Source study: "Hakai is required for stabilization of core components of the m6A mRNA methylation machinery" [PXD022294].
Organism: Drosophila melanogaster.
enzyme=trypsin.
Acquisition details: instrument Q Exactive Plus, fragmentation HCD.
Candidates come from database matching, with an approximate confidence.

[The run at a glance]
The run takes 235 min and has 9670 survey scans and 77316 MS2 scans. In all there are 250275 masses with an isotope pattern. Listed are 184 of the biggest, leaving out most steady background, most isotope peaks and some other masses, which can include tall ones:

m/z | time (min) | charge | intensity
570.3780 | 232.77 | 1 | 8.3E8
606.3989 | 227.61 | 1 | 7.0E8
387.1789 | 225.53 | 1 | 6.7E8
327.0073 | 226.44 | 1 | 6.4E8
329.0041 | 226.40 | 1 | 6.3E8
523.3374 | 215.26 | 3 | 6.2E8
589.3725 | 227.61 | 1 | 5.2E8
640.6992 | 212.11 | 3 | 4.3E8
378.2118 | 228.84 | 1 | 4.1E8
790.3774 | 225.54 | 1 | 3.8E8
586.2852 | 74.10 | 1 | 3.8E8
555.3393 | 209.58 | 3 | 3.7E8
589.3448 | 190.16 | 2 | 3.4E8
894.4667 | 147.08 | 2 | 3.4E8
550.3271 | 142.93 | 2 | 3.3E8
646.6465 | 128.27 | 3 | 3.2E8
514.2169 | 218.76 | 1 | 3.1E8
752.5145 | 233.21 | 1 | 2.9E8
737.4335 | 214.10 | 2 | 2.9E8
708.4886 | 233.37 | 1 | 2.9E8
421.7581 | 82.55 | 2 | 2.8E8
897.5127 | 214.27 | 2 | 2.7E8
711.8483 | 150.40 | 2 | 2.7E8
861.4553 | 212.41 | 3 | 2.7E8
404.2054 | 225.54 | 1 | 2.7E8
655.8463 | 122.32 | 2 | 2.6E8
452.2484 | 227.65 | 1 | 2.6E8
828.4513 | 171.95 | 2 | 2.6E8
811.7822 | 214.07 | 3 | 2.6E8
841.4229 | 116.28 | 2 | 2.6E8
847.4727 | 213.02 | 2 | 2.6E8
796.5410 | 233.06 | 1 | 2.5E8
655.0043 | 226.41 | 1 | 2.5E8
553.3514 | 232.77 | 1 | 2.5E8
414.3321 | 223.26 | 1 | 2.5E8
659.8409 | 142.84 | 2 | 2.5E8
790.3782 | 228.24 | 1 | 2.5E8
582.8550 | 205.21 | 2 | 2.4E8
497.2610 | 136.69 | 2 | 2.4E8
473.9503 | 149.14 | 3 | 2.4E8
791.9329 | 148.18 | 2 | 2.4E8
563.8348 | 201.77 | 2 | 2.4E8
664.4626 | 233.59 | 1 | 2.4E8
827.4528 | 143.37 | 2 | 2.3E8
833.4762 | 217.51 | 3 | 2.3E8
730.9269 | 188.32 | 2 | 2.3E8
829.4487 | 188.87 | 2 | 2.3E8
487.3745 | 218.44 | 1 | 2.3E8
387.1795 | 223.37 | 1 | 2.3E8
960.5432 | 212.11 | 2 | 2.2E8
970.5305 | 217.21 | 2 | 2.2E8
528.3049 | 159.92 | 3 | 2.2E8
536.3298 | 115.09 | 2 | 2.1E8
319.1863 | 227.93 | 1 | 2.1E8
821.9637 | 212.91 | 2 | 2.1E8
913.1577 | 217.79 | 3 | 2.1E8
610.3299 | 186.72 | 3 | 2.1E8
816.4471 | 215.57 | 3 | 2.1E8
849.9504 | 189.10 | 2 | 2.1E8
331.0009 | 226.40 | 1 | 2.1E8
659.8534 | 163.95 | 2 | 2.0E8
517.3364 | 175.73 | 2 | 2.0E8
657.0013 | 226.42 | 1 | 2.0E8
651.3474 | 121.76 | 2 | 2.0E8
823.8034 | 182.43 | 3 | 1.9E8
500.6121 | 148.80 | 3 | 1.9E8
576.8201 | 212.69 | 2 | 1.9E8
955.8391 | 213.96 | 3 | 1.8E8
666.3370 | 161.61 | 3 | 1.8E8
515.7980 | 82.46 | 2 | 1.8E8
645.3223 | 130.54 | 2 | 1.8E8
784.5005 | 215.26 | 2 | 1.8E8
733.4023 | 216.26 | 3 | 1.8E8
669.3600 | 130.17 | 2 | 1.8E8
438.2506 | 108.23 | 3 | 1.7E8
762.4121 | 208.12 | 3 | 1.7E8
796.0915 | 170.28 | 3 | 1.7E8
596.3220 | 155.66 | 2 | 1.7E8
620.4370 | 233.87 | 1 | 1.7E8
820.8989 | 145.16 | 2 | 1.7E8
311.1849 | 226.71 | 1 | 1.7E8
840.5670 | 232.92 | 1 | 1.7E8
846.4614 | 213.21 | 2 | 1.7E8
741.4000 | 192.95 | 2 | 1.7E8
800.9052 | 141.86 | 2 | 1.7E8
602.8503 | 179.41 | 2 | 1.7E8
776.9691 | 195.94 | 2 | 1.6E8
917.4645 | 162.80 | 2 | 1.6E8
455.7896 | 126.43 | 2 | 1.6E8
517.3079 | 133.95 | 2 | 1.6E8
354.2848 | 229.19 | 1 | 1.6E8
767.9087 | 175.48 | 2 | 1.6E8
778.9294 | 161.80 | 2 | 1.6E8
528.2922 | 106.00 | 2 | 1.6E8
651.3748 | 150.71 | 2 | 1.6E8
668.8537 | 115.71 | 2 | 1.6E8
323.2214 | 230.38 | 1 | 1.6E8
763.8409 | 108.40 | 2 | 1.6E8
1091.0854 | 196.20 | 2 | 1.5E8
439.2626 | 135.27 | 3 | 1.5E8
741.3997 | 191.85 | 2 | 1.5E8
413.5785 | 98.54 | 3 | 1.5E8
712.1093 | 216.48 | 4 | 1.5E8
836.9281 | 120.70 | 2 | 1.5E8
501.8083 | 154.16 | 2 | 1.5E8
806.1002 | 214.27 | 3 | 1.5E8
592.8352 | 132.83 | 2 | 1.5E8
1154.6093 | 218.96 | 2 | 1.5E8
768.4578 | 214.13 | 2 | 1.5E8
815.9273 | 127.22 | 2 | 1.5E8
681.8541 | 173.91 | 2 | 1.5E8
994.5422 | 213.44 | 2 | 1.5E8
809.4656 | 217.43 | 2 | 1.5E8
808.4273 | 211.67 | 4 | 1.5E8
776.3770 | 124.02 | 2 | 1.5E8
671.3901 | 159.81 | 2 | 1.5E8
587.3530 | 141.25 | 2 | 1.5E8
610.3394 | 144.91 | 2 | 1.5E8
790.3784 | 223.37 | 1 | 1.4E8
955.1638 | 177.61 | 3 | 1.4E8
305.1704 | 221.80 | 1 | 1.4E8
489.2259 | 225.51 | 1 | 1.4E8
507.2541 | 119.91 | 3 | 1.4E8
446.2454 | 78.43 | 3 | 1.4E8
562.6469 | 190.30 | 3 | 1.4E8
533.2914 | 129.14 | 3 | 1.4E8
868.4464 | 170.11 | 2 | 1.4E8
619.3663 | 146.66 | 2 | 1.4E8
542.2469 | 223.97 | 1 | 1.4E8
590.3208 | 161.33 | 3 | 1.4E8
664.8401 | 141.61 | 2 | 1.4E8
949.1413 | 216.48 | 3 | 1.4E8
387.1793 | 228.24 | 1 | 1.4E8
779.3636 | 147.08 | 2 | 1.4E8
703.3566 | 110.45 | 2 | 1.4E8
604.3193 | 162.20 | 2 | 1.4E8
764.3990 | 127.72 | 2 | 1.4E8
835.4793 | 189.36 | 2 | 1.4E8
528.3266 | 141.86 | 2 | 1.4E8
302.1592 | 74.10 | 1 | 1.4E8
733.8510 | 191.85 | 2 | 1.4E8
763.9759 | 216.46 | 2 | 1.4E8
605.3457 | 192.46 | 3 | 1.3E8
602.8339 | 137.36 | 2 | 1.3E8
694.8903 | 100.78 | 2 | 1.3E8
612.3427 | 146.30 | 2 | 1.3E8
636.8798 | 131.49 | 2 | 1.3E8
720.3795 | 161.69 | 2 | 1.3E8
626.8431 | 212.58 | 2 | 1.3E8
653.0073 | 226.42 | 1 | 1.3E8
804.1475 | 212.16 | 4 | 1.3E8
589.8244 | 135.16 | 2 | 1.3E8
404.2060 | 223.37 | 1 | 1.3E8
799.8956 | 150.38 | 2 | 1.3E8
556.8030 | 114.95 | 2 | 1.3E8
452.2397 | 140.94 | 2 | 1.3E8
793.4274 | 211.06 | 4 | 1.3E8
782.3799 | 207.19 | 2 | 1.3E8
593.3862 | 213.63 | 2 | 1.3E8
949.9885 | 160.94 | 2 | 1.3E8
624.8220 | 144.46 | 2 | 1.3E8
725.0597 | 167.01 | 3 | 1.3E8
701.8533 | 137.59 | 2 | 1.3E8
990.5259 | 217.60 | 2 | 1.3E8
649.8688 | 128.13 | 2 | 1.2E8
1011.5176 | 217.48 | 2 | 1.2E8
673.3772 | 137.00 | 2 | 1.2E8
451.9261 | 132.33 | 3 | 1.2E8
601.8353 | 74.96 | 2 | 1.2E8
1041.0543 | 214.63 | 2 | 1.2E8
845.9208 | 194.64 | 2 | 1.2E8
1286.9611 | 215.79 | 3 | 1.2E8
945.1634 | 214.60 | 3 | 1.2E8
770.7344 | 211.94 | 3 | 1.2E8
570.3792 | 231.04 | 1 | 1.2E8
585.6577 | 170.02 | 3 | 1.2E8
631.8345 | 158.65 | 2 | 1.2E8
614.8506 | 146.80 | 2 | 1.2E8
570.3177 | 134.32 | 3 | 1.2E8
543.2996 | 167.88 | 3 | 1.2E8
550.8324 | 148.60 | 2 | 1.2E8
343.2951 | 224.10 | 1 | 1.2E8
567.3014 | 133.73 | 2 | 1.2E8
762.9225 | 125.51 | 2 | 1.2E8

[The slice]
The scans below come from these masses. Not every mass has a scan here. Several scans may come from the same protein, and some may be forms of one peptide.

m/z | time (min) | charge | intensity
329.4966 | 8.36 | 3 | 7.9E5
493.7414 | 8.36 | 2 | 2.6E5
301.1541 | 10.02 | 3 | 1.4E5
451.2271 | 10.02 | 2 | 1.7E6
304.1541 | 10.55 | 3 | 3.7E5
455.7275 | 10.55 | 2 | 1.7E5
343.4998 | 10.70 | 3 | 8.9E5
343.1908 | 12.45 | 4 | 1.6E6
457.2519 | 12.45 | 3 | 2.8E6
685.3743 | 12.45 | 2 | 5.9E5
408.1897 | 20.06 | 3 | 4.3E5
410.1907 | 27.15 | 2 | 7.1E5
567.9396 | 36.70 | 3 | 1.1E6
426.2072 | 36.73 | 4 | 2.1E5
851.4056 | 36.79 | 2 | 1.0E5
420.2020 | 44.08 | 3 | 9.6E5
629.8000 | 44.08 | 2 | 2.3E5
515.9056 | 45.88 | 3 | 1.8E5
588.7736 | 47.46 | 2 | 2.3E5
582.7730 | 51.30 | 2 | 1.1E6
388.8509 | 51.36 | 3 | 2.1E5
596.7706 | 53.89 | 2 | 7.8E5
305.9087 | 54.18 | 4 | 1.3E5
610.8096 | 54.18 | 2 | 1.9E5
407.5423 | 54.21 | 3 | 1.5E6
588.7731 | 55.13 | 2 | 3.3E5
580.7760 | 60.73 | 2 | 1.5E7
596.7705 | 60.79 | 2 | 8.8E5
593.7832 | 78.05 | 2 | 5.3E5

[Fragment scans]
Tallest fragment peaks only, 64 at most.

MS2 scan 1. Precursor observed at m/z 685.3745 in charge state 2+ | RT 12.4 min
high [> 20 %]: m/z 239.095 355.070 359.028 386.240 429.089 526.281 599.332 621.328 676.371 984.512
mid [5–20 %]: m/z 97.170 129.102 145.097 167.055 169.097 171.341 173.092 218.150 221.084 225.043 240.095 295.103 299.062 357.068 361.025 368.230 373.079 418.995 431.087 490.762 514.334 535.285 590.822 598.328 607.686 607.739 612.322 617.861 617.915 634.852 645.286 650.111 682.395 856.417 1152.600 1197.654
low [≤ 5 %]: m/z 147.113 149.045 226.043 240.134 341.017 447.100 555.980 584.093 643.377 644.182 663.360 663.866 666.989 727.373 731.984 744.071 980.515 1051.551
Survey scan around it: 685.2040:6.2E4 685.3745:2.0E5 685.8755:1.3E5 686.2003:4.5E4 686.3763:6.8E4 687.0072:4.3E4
Annotation: 147.113 [y1 +K] | 218.150 [y2 +A] | 386.240 [y4 +PA] | 514.334 [y5 +K] | 643.377 [y6 +E] | 1197.654 [y11] | 599.332 [y11^2] | 634.852 [y12^2 +A] | 173.092 [b2 +TA] | 598.328 [b6] | 727.373 [b7 +E] | 856.417 [b8 +E] | 984.512 [b9 +K] | 1152.600 [b11 +PA] | 612.322 [b12^2 +A] | 129.102 [y1-H2O] | 368.230 [y4-H2O] | 590.822 [y11-NH3^2] | 145.097 [a2] | 676.371 [precursor-H2O^2] | 240.134 [APA internal]
Peptide: TAPATREEKPAAK (99%)

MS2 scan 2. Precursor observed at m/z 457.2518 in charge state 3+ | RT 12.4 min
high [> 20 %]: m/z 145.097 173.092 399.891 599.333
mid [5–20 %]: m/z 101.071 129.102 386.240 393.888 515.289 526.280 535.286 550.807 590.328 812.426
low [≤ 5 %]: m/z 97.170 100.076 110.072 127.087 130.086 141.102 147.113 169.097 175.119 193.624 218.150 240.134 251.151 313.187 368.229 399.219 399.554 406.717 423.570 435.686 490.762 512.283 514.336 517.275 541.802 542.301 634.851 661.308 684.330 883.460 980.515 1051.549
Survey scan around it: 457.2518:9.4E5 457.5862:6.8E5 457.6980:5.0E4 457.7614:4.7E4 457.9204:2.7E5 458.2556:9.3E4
Same neutral mass as scan 1, in a different charge state and at about the same time. Recurring here: that scan's b2, y1, y2, y4, y5, y11^2 and y12^2.
Annotation: 147.113 [y1 +K] | 218.150 [y2 +A] | 145.097 [y3^2 +A] | 386.240 [y4 +P] | 193.624 [y4^2] | 514.336 [y5 +K] | 515.289 [y9^2] | 550.807 [y10^2 +A] | 599.333 [y11^2 +P] | 399.891 [y11^3] | 634.851 [y12^2 +A] | 423.570 [y12^3] | 173.092 [b2 +TA] | 129.102 [y1-H2O] | 130.086 [y1-NH3] | 368.229 [y4-H2O] | 313.187 [y6-H2O^2] | 541.802 [y10-H2O^2] | 590.328 [y11-H2O^2] | 141.102 [AP-CO internal] | 169.097 [AP internal] | 240.134 [APA internal] | 684.330 [PATREE internal] | 542.301 [y10-H2O^2 isotope]
Peptide: TAPATREEKPAAK (99%)

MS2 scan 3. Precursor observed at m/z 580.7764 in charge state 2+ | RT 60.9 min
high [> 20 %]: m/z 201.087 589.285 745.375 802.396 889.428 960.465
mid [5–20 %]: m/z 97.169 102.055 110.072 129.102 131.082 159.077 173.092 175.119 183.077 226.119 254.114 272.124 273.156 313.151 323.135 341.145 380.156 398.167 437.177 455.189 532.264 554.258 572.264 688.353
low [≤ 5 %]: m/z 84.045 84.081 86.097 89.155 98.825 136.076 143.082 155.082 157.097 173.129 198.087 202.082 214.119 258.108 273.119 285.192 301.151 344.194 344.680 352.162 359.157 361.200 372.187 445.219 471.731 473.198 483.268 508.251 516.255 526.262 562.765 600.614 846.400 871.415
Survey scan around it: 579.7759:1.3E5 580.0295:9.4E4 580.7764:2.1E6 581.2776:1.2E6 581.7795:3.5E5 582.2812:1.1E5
Annotation: 175.119 [y1 +R] | 361.200 [y2 +W] | 532.264 [y4 +GN] | 589.285 [y5 +G] | 688.353 [y6 +V] | 344.680 [y6^2] | 745.375 [y7 +G] | 802.396 [y8 +G] | 889.428 [y9 +S] | 445.219 [y9^2] | 960.465 [y10 +A] | 516.255 [y11^2 +A] | 201.087 [b2 +EA] | 272.124 [b3 +A] | 359.157 [b4 +S] | 473.198 [b6 +GG] | 572.264 [b7 +V] | 871.415 [y9-H2O] | 471.731 [y10-H2O^2] | 183.077 [b2-H2O] | 254.114 [b3-H2O] | 341.145 [b4-H2O] | 398.167 [b5-H2O] | 455.189 [b6-H2O] | 554.258 [b7-H2O] | 102.055 [a1] | 173.092 [a2] | 129.102 [GV-CO internal] | 131.082 [AS-CO internal] | 143.082 [AA internal] | 157.097 [GV internal] | 159.077 [AS internal] | 202.082 [SGG internal] | 214.119 [GGV internal] | 273.119 [ASGG internal] | 301.151 [SGGV internal] | 84.045 [imm(E-H2O)]
Peptide: EAASGGVGGNWR (99%)

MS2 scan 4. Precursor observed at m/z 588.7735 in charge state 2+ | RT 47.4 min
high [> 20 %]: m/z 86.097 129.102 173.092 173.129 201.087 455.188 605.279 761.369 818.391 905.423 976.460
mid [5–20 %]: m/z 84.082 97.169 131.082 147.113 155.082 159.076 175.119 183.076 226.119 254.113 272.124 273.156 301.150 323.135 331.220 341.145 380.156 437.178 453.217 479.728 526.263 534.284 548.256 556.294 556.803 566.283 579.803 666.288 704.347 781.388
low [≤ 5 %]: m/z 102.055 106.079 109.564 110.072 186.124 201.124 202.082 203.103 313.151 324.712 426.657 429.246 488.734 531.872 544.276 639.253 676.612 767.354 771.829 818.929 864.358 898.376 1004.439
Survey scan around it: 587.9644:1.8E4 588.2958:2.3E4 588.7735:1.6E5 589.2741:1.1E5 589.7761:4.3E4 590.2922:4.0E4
Relative to scan 3, this peptide measures about 15.99 Da heavier. Shared peaks include scan 3's b2, b3 and y1. Moved by the same mass: scan 3's y4 to 548.256, y5 to 605.279, y6 to 704.347, y7 to 761.369, y8 to 818.391.
Annotation: 175.119 [y1 +R] | 548.256 [y4 +GNW(ox)] | 605.279 [y5 +G] | 704.347 [y6 +V] | 761.369 [y7 +G] | 818.391 [y8 +G] | 905.423 [y9 +S] | 453.217 [y9^2] | 976.460 [y10 +A] | 488.734 [y10^2] | 201.087 [b2 +EA] | 272.124 [b3 +A] | 479.728 [y10-H2O^2] | 183.076 [b2-H2O] | 254.113 [b3-H2O] | 341.145 [b4-H2O] | 455.188 [b6-H2O] | 102.055 [a1] | 173.092 [a2] | 131.082 [AS-CO internal] | 159.076 [AS internal] | 202.082 [SGG internal] | 301.150 [SGGV internal]
Peptide: EAASGGVGGNW(ox)R (70%)

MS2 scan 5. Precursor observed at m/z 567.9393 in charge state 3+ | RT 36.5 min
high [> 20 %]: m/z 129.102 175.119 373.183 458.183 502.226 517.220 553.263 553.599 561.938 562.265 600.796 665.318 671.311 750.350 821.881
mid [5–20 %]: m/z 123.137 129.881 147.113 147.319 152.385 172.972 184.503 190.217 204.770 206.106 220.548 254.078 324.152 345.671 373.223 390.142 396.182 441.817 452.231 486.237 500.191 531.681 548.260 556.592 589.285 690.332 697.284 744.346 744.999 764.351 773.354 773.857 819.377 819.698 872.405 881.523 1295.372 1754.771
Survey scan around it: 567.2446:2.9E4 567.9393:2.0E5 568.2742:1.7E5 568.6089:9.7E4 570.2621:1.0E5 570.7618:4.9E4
Annotation: 175.119 [y1 +R] | 589.285 [y5] | 690.332 [y6 +T] | 345.671 [y6^2] | 819.377 [y7 +E] | 600.796 [y10^2 +PQR] | 665.318 [y11^2 +E] | 773.354 [y13^2 +TD] | 373.183 [b3 +RTD] | 502.226 [b4 +E] | 671.311 [b12^2] | 764.351 [b13^2 +W] | 548.260 [b9-H2O^2] | 561.938 [precursor-H2O^3] | 562.265 [precursor-NH3^3] | 773.857 [y13^2 isotope]
Peptide: RTDEPQRETGGNWR (99%)

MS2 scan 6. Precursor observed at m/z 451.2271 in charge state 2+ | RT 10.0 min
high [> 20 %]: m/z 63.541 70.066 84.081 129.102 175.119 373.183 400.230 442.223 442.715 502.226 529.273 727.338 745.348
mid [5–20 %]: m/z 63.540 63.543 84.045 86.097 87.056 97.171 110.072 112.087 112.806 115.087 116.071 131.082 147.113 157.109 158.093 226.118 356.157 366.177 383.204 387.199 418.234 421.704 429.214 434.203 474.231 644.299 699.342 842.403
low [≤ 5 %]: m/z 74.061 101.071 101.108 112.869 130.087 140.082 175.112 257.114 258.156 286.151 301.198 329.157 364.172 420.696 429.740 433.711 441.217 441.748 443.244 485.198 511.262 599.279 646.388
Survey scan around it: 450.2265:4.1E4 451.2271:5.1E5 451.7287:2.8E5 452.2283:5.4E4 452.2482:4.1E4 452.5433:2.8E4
Compared with scan 5, this peptide measures about 800.36 Da lighter. The peaks in common include that scan's b3, b4 and y1. Shifted by that mass, divided by the ion's charge: that scan's b13^2 to 364.172 (b6^2 here).
Annotation: 175.119 [y1 +R] | 400.230 [y3 +PQ] | 529.273 [y4 +E] | 644.299 [y5 +D] | 745.348 [y6 +T] | 258.156 [b2 +RT] | 373.183 [b3 +D] | 502.226 [b4 +E] | 599.279 [b5 +P] | 727.338 [b6 +Q] | 364.172 [b6^2] | 157.109 [y1-H2O] | 158.093 [y1-NH3] | 286.151 [y2-NH3] | 383.204 [y3-NH3] | 511.262 [y4-H2O] | 356.157 [b3-NH3] | 485.198 [b4-NH3] | 474.231 [a4] | 699.342 [a6] | 442.223 [precursor-H2O^2] | 442.715 [precursor-NH3^2] | 226.118 [PQ internal] | 70.066 [imm(P)] | 74.061 [imm(T)] | 84.045 [imm(E-H2O)] | 101.071 [imm(Q)] | 112.087 [imm(R-NH3)]
Peptide: RTDEPQR (99%)

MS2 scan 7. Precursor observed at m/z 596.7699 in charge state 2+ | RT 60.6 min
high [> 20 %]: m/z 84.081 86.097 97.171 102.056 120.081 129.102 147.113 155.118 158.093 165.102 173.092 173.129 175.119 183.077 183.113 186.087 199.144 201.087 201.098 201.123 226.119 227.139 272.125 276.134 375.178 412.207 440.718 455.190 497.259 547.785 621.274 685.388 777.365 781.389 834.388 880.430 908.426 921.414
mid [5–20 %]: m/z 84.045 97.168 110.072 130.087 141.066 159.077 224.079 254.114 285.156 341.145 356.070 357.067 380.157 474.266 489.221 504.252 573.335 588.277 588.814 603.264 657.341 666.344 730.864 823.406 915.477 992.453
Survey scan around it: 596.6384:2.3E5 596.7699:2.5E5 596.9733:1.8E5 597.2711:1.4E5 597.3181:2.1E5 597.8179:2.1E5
Compared with scan 3, this peptide measures about 31.99 Da heavier. Recurring here: scan 3's b2, b3 and y1. Moved by the same mass: scan 3's y5 to 621.274, y7 to 777.365, y8 to 834.388, y9 to 921.414, y10 to 992.453.
Annotation: 175.119 [y1 +R] | 621.274 [y5] | 777.365 [y7 +GV] | 834.388 [y8 +G] | 921.414 [y9 +S] | 992.453 [y10 +A] | 201.087 [b2 +EA] | 272.125 [b3 +A] | 158.093 [y1-NH3] | 375.178 [y2-H2O] | 489.221 [y3-H2O] | 183.077 [b2-H2O] | 254.114 [b3-H2O] | 341.145 [b4-H2O] | 455.190 [b6-H2O] | 102.056 [a1] | 173.092 [a2] | 84.045 [imm(E-H2O)]
Peptide: EAASGGVGGNW(diox)R (60%)

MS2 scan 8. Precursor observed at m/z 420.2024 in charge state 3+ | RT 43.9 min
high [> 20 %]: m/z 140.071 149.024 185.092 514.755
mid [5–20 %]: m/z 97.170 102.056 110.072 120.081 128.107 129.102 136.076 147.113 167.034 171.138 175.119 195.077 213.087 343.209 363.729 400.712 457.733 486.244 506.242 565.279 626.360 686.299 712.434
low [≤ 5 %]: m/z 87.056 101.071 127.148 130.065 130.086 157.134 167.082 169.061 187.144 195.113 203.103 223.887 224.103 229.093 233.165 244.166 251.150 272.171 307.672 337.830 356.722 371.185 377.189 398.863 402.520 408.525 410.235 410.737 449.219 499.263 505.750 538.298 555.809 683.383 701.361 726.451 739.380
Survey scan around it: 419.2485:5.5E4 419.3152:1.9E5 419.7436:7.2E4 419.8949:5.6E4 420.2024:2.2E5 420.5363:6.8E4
Annotation: 175.119 [y1 +R] | 272.171 [y2 +P] | 343.209 [y3 +A] | 307.672 [y5^2 +RD] | 400.712 [y6^2 +W] | 457.733 [y7^2 +N] | 486.244 [y8^2 +G] | 514.755 [y9^2 +G] | 565.279 [y10^2 +T] | 377.189 [y10^3] | 449.219 [y7-NH3^2] | 505.750 [y9-H2O^2] | 506.242 [y9-NH3^2] | 213.087 [b2-H2O] | 102.056 [a1] | 203.103 [a2] | 229.093 [GGN internal] | 87.056 [imm(N)]
Peptide: ETGGNWRDAPR (99%)

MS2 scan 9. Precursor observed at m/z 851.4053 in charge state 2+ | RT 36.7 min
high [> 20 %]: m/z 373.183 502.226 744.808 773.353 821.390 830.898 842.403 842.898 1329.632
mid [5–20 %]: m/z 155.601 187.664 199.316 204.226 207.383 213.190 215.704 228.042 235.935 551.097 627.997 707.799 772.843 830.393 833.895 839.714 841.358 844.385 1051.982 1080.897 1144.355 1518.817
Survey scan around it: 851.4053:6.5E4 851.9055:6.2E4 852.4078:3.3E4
The same neutral mass as scan 5, in a different charge state and at about the same time. Recurring here: that scan's b3, b4 and y13^2.
Annotation: 1329.632 [y11] | 773.353 [y13^2 +TD] | 373.183 [b3 +RTD] | 502.226 [b4 +E] | 842.403 [precursor-H2O^2] | 842.898 [precursor-NH3^2]
Peptide: RTDEPQRETGGNWR (60%)

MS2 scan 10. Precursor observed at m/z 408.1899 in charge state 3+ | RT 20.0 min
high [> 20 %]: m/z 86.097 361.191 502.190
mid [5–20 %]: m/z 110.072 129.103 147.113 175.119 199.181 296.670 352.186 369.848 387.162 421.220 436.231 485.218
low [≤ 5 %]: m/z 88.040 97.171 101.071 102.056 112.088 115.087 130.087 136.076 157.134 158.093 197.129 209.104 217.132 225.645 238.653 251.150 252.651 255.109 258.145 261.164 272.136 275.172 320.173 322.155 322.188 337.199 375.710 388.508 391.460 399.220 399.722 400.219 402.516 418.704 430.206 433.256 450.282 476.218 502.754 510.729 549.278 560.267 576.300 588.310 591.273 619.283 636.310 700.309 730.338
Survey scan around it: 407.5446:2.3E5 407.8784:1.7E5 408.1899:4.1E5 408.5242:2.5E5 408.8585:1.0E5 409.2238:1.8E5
Annotation: 175.119 [y1 +R] | 322.188 [y2 +F] | 436.231 [y4 +GG] | 296.670 [y5^2 +R] | 361.191 [y6^2 +E] | 418.704 [y7^2 +D] | 476.218 [y8^2 +D] | 369.848 [y9^3 +R] | 272.136 [b2 +DR] | 387.162 [b3 +D] | 502.190 [b4 +D] | 158.093 [y1-NH3] | 352.186 [y6-H2O^2] | 255.109 [b2-NH3] | 88.040 [a1] | 402.516 [precursor-NH3^3] | 102.056 [imm(E)] | 112.088 [imm(R-NH3)]
Peptide: DRDDERGGFR (99%)

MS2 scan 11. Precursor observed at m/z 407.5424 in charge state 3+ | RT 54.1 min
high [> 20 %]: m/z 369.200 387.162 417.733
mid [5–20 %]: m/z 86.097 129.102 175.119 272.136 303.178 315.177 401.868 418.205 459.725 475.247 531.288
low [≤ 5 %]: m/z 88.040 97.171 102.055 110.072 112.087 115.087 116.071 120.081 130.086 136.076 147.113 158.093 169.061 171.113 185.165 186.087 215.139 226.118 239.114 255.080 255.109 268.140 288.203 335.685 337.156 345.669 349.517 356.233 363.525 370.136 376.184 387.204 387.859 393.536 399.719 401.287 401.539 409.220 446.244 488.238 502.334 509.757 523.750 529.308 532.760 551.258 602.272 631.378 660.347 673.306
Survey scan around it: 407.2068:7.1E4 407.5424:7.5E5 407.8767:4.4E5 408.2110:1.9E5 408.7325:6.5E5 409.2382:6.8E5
Annotation: 175.119 [y1 +R] | 303.178 [y3 +GA] | 418.205 [y4 +D] | 531.288 [y5 +I] | 417.733 [y7^2 +FR] | 475.247 [y8^2 +D] | 369.200 [y9^3 +R] | 272.136 [b2 +DR] | 387.162 [b3 +D] | 345.669 [b5^2 +FR] | 459.725 [b7^2 +ID] | 488.238 [b8^2 +G] | 523.750 [b9^2 +A] | 158.093 [y1-NH3] | 335.685 [y6-NH3^2] | 409.220 [y7-NH3^2] | 255.109 [b2-NH3] | 370.136 [b3-NH3] | 673.306 [b5-NH3] | 337.156 [b5-NH3^2] | 88.040 [a1] | 401.539 [precursor-H2O^3] | 401.868 [precursor-NH3^3] | 86.097 [imm(L/I)] | 112.087 [imm(R-NH3)] | 120.081 [imm(F)]
Peptide: DRDFRIDGAR (99%)

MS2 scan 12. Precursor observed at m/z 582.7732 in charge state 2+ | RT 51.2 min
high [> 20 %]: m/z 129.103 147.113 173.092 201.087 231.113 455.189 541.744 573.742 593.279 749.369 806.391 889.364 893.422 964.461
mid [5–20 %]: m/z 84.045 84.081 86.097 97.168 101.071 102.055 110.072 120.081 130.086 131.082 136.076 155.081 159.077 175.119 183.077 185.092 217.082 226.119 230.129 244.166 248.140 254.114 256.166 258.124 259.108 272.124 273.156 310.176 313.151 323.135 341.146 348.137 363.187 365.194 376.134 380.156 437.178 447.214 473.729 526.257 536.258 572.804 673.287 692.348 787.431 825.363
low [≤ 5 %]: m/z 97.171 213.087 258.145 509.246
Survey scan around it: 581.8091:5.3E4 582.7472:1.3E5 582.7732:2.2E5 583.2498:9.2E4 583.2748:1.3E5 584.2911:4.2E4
Relative to scan 3, the neutral mass is about 3.99 Da heavier. Recurring here: scan 3's b2, b3 and y1. Shifted by that mass: that scan's y2 to 365.194, y4 to 536.258, y5 to 593.279, y6 to 692.348, y7 to 749.369.
Annotation: 175.119 [y1 +R] | 365.194 [y2 +W(kyn)] | 536.258 [y4 +GN] | 593.279 [y5 +G] | 692.348 [y6 +V] | 749.369 [y7 +G] | 806.391 [y8 +G] | 893.422 [y9 +S] | 447.214 [y9^2] | 964.461 [y10 +A] | 201.087 [b2 +EA] | 272.124 [b3 +A] | 473.729 [y10-H2O^2] | 509.246 [y11-H2O^2] | 183.077 [b2-H2O] | 254.114 [b3-H2O] | 341.146 [b4-H2O] | 455.189 [b6-H2O] | 102.055 [a1] | 173.092 [a2] | 131.082 [AS-CO internal] | 159.077 [AS internal] | 84.045 [imm(E-H2O)]
Peptide: EAASGGVGGNW(kyn)R (90%)

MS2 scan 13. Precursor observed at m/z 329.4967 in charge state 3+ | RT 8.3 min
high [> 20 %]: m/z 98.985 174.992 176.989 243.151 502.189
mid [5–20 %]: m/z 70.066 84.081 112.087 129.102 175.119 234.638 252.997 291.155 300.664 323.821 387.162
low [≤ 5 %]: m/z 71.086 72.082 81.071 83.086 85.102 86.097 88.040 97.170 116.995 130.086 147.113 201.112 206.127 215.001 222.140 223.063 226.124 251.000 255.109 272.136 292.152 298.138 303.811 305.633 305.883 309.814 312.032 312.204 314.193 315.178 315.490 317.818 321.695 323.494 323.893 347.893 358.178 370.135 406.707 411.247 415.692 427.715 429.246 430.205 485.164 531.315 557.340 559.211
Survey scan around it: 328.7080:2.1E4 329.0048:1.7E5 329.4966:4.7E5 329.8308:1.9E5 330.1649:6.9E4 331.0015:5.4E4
Annotation: 175.119 [y1 +R] | 243.151 [y4^2 +GPR] | 300.664 [y5^2 +D] | 358.178 [y6^2 +D] | 291.155 [y7^3 +R] | 272.136 [b2 +DR] | 387.162 [b3 +D] | 502.189 [b4 +D] | 559.211 [b5 +G] | 314.193 [y2-NH3] | 411.247 [y3-NH3] | 206.127 [y3-NH3^2] | 234.638 [y4-NH3^2] | 292.152 [y5-NH3^2] | 427.715 [y7-NH3^2] | 255.109 [b2-NH3] | 370.135 [b3-NH3] | 485.164 [b4-NH3] | 88.040 [a1] | 323.494 [precursor-H2O^3] | 323.821 [precursor-NH3^3] | 70.066 [imm(P)] | 112.087 [imm(R-NH3)]
Peptide: DRDDGPRR (99%)

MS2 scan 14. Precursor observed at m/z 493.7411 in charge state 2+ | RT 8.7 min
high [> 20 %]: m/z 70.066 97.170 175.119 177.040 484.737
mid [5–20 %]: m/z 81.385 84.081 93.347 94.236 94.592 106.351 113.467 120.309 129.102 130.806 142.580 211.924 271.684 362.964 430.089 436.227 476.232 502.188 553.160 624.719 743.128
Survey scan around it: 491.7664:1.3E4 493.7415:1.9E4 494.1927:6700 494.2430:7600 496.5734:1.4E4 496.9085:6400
Annotation: 175.119 [y1 +R] | 436.227 [y7^2] | 502.188 [b4] | 484.737 [precursor-H2O^2] | 70.066 [imm(P)]
Peptide: DRDDGPRR (90%)

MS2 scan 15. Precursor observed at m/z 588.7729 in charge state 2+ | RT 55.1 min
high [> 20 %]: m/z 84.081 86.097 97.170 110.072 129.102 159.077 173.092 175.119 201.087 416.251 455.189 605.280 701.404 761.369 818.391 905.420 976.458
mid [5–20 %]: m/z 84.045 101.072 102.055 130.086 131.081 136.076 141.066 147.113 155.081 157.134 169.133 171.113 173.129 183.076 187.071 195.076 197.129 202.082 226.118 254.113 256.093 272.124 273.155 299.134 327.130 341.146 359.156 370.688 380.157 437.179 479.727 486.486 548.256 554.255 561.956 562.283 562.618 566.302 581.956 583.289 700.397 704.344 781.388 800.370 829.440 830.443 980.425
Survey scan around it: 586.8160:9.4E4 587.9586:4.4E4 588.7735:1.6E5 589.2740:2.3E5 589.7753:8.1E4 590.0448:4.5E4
Relative to scan 3, this peptide measures about 15.99 Da heavier. The peaks in common include scan 3's b2, b3, b4 and y1. Shifted by that mass: scan 3's y4 to 548.256, y5 to 605.280, y6 to 704.344, y7 to 761.369, y8 to 818.391.
Annotation: 175.119 [y1 +R] | 548.256 [y4 +GNW(ox)] | 605.280 [y5 +G] | 704.344 [y6 +V] | 761.369 [y7 +G] | 818.391 [y8 +G] | 905.420 [y9 +S] | 976.458 [y10 +A] | 201.087 [b2 +EA] | 272.124 [b3 +A] | 359.156 [b4 +S] | 479.727 [y10-H2O^2] | 183.076 [b2-H2O] | 254.113 [b3-H2O] | 341.146 [b4-H2O] | 455.189 [b6-H2O] | 554.255 [b7-H2O] | 102.055 [a1] | 173.092 [a2] | 131.081 [AS-CO internal] | 141.066 [AS-H2O internal] | 159.077 [AS internal] | 202.082 [SGG internal] | 84.045 [imm(E-H2O)]
Peptide: EAASGGVGGNW(ox)R (70%)

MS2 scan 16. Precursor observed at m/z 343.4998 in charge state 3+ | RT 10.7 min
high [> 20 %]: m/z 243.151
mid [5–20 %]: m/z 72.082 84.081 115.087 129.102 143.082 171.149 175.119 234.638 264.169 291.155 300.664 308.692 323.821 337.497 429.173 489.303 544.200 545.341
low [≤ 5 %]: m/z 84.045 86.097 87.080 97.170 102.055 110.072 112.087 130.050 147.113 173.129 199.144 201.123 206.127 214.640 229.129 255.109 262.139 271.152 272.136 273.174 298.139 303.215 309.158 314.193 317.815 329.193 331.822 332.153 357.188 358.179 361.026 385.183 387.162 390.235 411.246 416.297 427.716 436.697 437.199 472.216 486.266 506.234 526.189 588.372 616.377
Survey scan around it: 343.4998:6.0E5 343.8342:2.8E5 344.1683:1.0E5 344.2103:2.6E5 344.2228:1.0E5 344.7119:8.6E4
Compared with scan 13, this peptide measures about 42.01 Da heavier. The peaks in common include scan 13's y1, y4^2, y5^2, y6^2 and y7^3. Moved by the same mass: scan 13's b3 to 429.173, b4 to 544.200.
Annotation: 175.119 [y1 +R] | 214.640 [y3^2 +PR] | 243.151 [y4^2 +G] | 300.664 [y5^2 +D] | 358.179 [y6^2 +D] | 291.155 [y7^3 +R] | 429.173 [b3 +(ac)-DRD] | 544.200 [b4 +D] | 314.193 [y2-NH3] | 411.246 [y3-NH3] | 206.127 [y3-NH3^2] | 234.638 [y4-NH3^2] | 427.716 [y7-NH3^2] | 526.189 [b4-H2O] | 130.050 [a1] | 337.497 [precursor-H2O^3] | 272.136 [RD internal] | 387.162 [RDD internal] | 112.087 [imm(R-NH3)]
Peptide: (ac)-DRDDGPRR (50%)

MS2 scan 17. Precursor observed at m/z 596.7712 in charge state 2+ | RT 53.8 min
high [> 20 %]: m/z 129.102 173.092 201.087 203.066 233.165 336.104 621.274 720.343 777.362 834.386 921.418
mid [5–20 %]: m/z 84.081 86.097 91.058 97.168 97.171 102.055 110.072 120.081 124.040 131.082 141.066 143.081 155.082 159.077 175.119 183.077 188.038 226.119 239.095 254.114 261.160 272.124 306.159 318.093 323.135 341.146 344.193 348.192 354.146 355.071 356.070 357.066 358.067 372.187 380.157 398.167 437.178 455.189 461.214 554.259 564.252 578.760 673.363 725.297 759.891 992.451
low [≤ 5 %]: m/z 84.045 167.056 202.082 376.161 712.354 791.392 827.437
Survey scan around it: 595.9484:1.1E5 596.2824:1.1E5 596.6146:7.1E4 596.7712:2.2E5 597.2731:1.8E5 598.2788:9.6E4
Relative to scan 3, the neutral mass is about 31.99 Da heavier. Shared peaks include that scan's b2, b3 and y1. Shifted by that mass: that scan's y4 to 564.252, y5 to 621.274, y6 to 720.343, y7 to 777.362, y8 to 834.386.
Annotation: 175.119 [y1 +R] | 564.252 [y4 +GNW(diox)] | 621.274 [y5 +G] | 720.343 [y6 +V] | 777.362 [y7 +G] | 834.386 [y8 +G] | 921.418 [y9 +S] | 461.214 [y9^2] | 992.451 [y10 +A] | 201.087 [b2 +EA] | 272.124 [b3 +A] | 376.161 [y2-NH3] | 183.077 [b2-H2O] | 254.114 [b3-H2O] | 341.146 [b4-H2O] | 398.167 [b5-H2O] | 455.189 [b6-H2O] | 554.259 [b7-H2O] | 102.055 [a1] | 173.092 [a2] | 131.082 [AS-CO internal] | 141.066 [AS-H2O internal] | 143.081 [AA internal] | 159.077 [AS internal] | 202.082 [SGG internal] | 84.045 [imm(E-H2O)]
Peptide: EAASGGVGGNW(diox)R (85%)

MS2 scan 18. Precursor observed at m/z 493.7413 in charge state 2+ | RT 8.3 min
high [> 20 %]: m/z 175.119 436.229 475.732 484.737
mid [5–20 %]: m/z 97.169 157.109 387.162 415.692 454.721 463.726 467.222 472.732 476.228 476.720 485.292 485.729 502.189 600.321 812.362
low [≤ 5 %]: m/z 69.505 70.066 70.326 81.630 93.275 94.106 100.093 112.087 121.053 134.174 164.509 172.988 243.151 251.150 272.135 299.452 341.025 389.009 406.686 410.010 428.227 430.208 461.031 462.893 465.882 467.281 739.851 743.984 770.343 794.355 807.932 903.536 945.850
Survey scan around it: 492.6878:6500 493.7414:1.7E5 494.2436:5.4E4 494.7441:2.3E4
The same neutral mass as scan 13, in a different charge state and at about the same time. Shared peaks include scan 13's b2, b3, b4, y1 and y4^2.
Annotation: 175.119 [y1 +R] | 485.292 [y4 +GPR] | 243.151 [y4^2] | 600.321 [y5 +D] | 436.229 [y7^2 +RD] | 272.135 [b2 +DR] | 387.162 [b3 +D] | 502.189 [b4 +D] | 812.362 [b7 +GPR] | 406.686 [b7^2] | 157.109 [y1-H2O] | 467.281 [y4-H2O] | 794.355 [b7-H2O] | 484.737 [precursor-H2O^2] | 70.066 [imm(P)] | 112.087 [imm(R-NH3)]
Peptide: DRDDGPRR (95%)

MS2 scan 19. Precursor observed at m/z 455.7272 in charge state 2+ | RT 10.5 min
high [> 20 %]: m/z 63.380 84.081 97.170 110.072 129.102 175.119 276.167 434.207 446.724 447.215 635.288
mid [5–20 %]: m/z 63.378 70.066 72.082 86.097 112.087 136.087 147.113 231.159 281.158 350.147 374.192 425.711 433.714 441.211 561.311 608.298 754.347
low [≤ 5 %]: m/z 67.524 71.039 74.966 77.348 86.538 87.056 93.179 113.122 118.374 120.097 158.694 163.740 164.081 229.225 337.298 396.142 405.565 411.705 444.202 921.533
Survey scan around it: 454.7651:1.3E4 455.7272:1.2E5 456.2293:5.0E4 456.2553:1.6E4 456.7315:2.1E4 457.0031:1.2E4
Annotation: 175.119 [y1 +R] | 276.167 [y2 +T] | 561.311 [y4 +RE] | 281.158 [y4^2] | 374.192 [y6^2 +AD] | 164.081 [b1 +(+26)-H] | 350.147 [b3 +AD] | 635.288 [b5 +RE] | 136.087 [a1] | 446.724 [precursor-H2O^2] | 447.215 [precursor-NH3^2] | 110.072 [imm(H)] | 112.087 [imm(R-NH3)]
Peptide: (+26)-HADRETR (90%)

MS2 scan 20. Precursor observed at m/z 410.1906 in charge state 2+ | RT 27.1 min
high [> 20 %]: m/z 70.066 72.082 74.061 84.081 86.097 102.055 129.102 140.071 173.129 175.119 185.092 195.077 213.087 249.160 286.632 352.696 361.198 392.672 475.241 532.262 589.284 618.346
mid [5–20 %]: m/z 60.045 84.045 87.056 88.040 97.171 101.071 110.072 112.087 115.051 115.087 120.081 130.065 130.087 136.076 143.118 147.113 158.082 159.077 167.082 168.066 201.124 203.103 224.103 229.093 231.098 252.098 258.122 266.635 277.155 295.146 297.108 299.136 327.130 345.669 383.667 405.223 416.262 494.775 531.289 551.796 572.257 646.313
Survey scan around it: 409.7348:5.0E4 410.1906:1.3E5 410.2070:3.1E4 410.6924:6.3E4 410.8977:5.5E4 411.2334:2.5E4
Relative to scan 8, the neutral mass is about 439.22 Da lighter. The peaks in common include that scan's y1. Moved by the same mass, divided by the ion's charge: that scan's y8^2 to 266.635 (y4^2 here), y9^2 to 295.146 (y5^2 here), y10^2 to 345.669 (y6^2 here).
Annotation: 175.119 [y1 +R] | 361.198 [y2 +W] | 475.241 [y3 +N] | 532.262 [y4 +G] | 266.635 [y4^2] | 589.284 [y5 +G] | 295.146 [y5^2] | 345.669 [y6^2 +T] | 231.098 [b2 +ET] | 258.122 [y4-NH3^2] | 572.257 [y5-NH3] | 286.632 [y5-NH3^2] | 213.087 [b2-H2O] | 327.130 [b4-H2O] | 102.055 [a1] | 203.103 [a2] | 229.093 [GGN internal] | 74.061 [imm(T)] | 84.045 [imm(E-H2O)] | 87.056 [imm(N)] | 112.087 [imm(R-NH3)]
Peptide: ETGGNWR (99%)

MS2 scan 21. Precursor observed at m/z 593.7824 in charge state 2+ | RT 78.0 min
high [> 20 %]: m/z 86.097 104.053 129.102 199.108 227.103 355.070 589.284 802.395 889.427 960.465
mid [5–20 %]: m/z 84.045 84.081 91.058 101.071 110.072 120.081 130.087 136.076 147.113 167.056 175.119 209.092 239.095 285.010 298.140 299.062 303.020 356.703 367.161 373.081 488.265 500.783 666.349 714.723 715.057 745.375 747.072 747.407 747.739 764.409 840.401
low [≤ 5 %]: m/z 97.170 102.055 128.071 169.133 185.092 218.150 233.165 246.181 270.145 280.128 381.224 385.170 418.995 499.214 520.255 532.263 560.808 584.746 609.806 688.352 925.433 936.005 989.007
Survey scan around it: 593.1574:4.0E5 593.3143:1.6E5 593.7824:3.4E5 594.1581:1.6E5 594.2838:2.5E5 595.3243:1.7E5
Against scan 3, the neutral mass is about 26.01 Da heavier. The peaks in common include scan 3's y1, y4, y5, y6, y7, y8, y9 and y10. Shifted by that mass: scan 3's b2 to 227.103, b3 to 298.140, b4 to 385.170, b6 to 499.214.
Annotation: 175.119 [y1 +R] | 532.263 [y4 +GNW] | 589.284 [y5 +G] | 688.352 [y6 +V] | 745.375 [y7 +G] | 802.395 [y8 +G] | 889.427 [y9 +S] | 960.465 [y10 +A] | 227.103 [b2 +(+26)-EA] | 298.140 [b3 +A] | 385.170 [b4 +S] | 499.214 [b6 +GG] | 209.092 [b2-H2O] | 280.128 [b3-H2O] | 367.161 [b4-H2O] | 128.071 [a1] | 199.108 [a2] | 270.145 [a3] | 84.045 [imm(E-H2O)] | 102.055 [imm(E)]
Peptide: (+26)-EAASGGVGGNWR (85%)

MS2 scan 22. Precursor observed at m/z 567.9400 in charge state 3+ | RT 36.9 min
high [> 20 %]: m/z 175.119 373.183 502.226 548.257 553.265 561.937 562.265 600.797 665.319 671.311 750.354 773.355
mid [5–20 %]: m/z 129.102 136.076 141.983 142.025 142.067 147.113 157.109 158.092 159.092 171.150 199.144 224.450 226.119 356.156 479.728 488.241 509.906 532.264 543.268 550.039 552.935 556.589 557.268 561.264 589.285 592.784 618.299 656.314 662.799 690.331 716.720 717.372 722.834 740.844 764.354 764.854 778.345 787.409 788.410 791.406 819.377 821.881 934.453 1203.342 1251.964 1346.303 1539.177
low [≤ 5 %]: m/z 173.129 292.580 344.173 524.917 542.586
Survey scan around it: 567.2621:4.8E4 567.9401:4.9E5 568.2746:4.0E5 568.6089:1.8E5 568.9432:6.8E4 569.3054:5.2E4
Same precursor as scan 5 and at about the same time. Recurring here: that scan's b13^2, y1, y5, y6, y7, y10^2, y11^2 and y13^2.
Annotation: 175.119 [y1 +R] | 532.264 [y4 +GNW] | 589.285 [y5 +G] | 690.331 [y6 +T] | 819.377 [y7 +E] | 488.241 [y8^2 +R] | 600.797 [y10^2 +PQ] | 665.319 [y11^2 +E] | 722.834 [y12^2 +D] | 773.355 [y13^2 +T] | 373.183 [b3 +RTD] | 502.226 [b4 +E] | 557.268 [b9^2] | 671.311 [b12^2 +GGN] | 764.354 [b13^2 +W] | 157.109 [y1-H2O] | 158.092 [y1-NH3] | 344.173 [y2-NH3] | 479.728 [y8-NH3^2] | 543.268 [y9-H2O^2] | 656.314 [y11-H2O^2] | 356.156 [b3-NH3] | 662.799 [b12-NH3^2] | 561.937 [precursor-H2O^3] | 562.265 [precursor-NH3^3] | 226.119 [PQ internal] | 159.092 [imm(W)] | 764.854 [b13^2 isotope]
Peptide: RTDEPQRETGGNWR (99%)

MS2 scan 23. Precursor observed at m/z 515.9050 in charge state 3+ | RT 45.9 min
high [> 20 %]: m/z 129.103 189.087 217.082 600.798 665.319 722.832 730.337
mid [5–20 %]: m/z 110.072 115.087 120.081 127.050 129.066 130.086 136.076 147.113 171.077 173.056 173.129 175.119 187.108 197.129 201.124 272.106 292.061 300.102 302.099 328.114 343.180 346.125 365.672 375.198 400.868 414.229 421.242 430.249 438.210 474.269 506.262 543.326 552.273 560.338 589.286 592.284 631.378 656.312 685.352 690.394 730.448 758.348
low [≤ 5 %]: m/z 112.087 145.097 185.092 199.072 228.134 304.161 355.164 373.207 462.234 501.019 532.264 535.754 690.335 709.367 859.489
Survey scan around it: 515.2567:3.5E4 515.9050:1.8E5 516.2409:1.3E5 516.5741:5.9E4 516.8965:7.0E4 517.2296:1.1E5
Against scan 5, this peptide measures about 156.10 Da lighter. Shared peaks include scan 5's y1, y5, y6, y10^2 and y11^2. Moved by the same mass: that scan's b3 to 217.082 (b2 here), b4 to 346.125 (b3 here).
Annotation: 175.119 [y1 +R] | 532.264 [y4 +GNW] | 589.286 [y5 +G] | 690.335 [y6 +T] | 552.273 [y9^2 +QRE] | 600.798 [y10^2 +P] | 400.868 [y10^3] | 665.319 [y11^2 +E] | 722.832 [y12^2 +D] | 217.082 [b2 +TD] | 346.125 [b3 +E] | 592.284 [y10-NH3^2] | 656.312 [y11-H2O^2] | 199.072 [b2-H2O] | 328.114 [b3-H2O] | 355.164 [b6-H2O^2] | 189.087 [a2] | 112.087 [imm(R-NH3)]
Peptide: TDEPQRETGGNWR (99%)

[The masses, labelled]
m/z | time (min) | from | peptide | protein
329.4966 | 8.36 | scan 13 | DRDDGPRR | eIF3a
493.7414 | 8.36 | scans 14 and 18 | DRDDGPRR | eIF3a
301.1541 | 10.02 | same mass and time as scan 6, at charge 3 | RTDEPQR | eIF3a
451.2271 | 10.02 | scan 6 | RTDEPQR | eIF3a
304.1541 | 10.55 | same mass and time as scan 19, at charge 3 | (+26)-HADRETR | eIF3a
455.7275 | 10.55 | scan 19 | (+26)-HADRETR | eIF3a
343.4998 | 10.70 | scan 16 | (ac)-DRDDGPRR (uncertain) | eIF3a, if the peptide is right
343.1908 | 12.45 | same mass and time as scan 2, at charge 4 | TAPATREEKPAAK | eIF3a
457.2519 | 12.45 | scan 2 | TAPATREEKPAAK | eIF3a
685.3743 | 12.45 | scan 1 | TAPATREEKPAAK | eIF3a
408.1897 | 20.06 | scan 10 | DRDDERGGFR | eIF3a
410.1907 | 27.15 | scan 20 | ETGGNWR | eIF3a
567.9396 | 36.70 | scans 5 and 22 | RTDEPQRETGGNWR | eIF3a
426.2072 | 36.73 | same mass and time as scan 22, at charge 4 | RTDEPQRETGGNWR | eIF3a
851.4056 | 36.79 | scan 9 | RTDEPQRETGGNWR (uncertain) | eIF3a, if the peptide is right
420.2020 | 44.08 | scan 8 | ETGGNWRDAPR | eIF3a
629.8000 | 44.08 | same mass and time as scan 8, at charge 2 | ETGGNWRDAPR | eIF3a
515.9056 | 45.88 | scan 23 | TDEPQRETGGNWR | eIF3a
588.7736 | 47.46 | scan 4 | EAASGGVGGNW(ox)R (uncertain) | eIF3a, if the peptide is right
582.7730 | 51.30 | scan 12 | EAASGGVGGNW(kyn)R | eIF3a
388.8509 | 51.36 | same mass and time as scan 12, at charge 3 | EAASGGVGGNW(kyn)R | eIF3a
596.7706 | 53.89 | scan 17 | EAASGGVGGNW(diox)R | eIF3a
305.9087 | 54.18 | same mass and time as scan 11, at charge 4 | DRDFRIDGAR | eIF3a
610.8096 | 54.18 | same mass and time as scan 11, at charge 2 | DRDFRIDGAR | eIF3a
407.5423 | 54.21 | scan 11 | DRDFRIDGAR | eIF3a
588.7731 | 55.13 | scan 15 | EAASGGVGGNW(ox)R (uncertain) | eIF3a, if the peptide is right
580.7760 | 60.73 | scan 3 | EAASGGVGGNWR | eIF3a
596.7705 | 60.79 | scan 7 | EAASGGVGGNW(diox)R (uncertain) | eIF3a, if the peptide is right
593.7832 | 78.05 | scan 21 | (+26)-EAASGGVGGNWR | eIF3a

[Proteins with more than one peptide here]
- Scans 1, 2, 3, 5, 6, 8, 10, 11, 12, 13, 14, 17, 18, 19, 20, 21, 22 and 23: 11 peptides of Eukaryotic translation initiation factor 3 subunit A (eIF3a, Q9VN25). These scans cover residues 1002-1011, 1013-1020, 1029-1038, 1045-1069 and 1093-1117 of its 1140 residues. Scans 4, 7, 9, 15 and 16 may belong here too.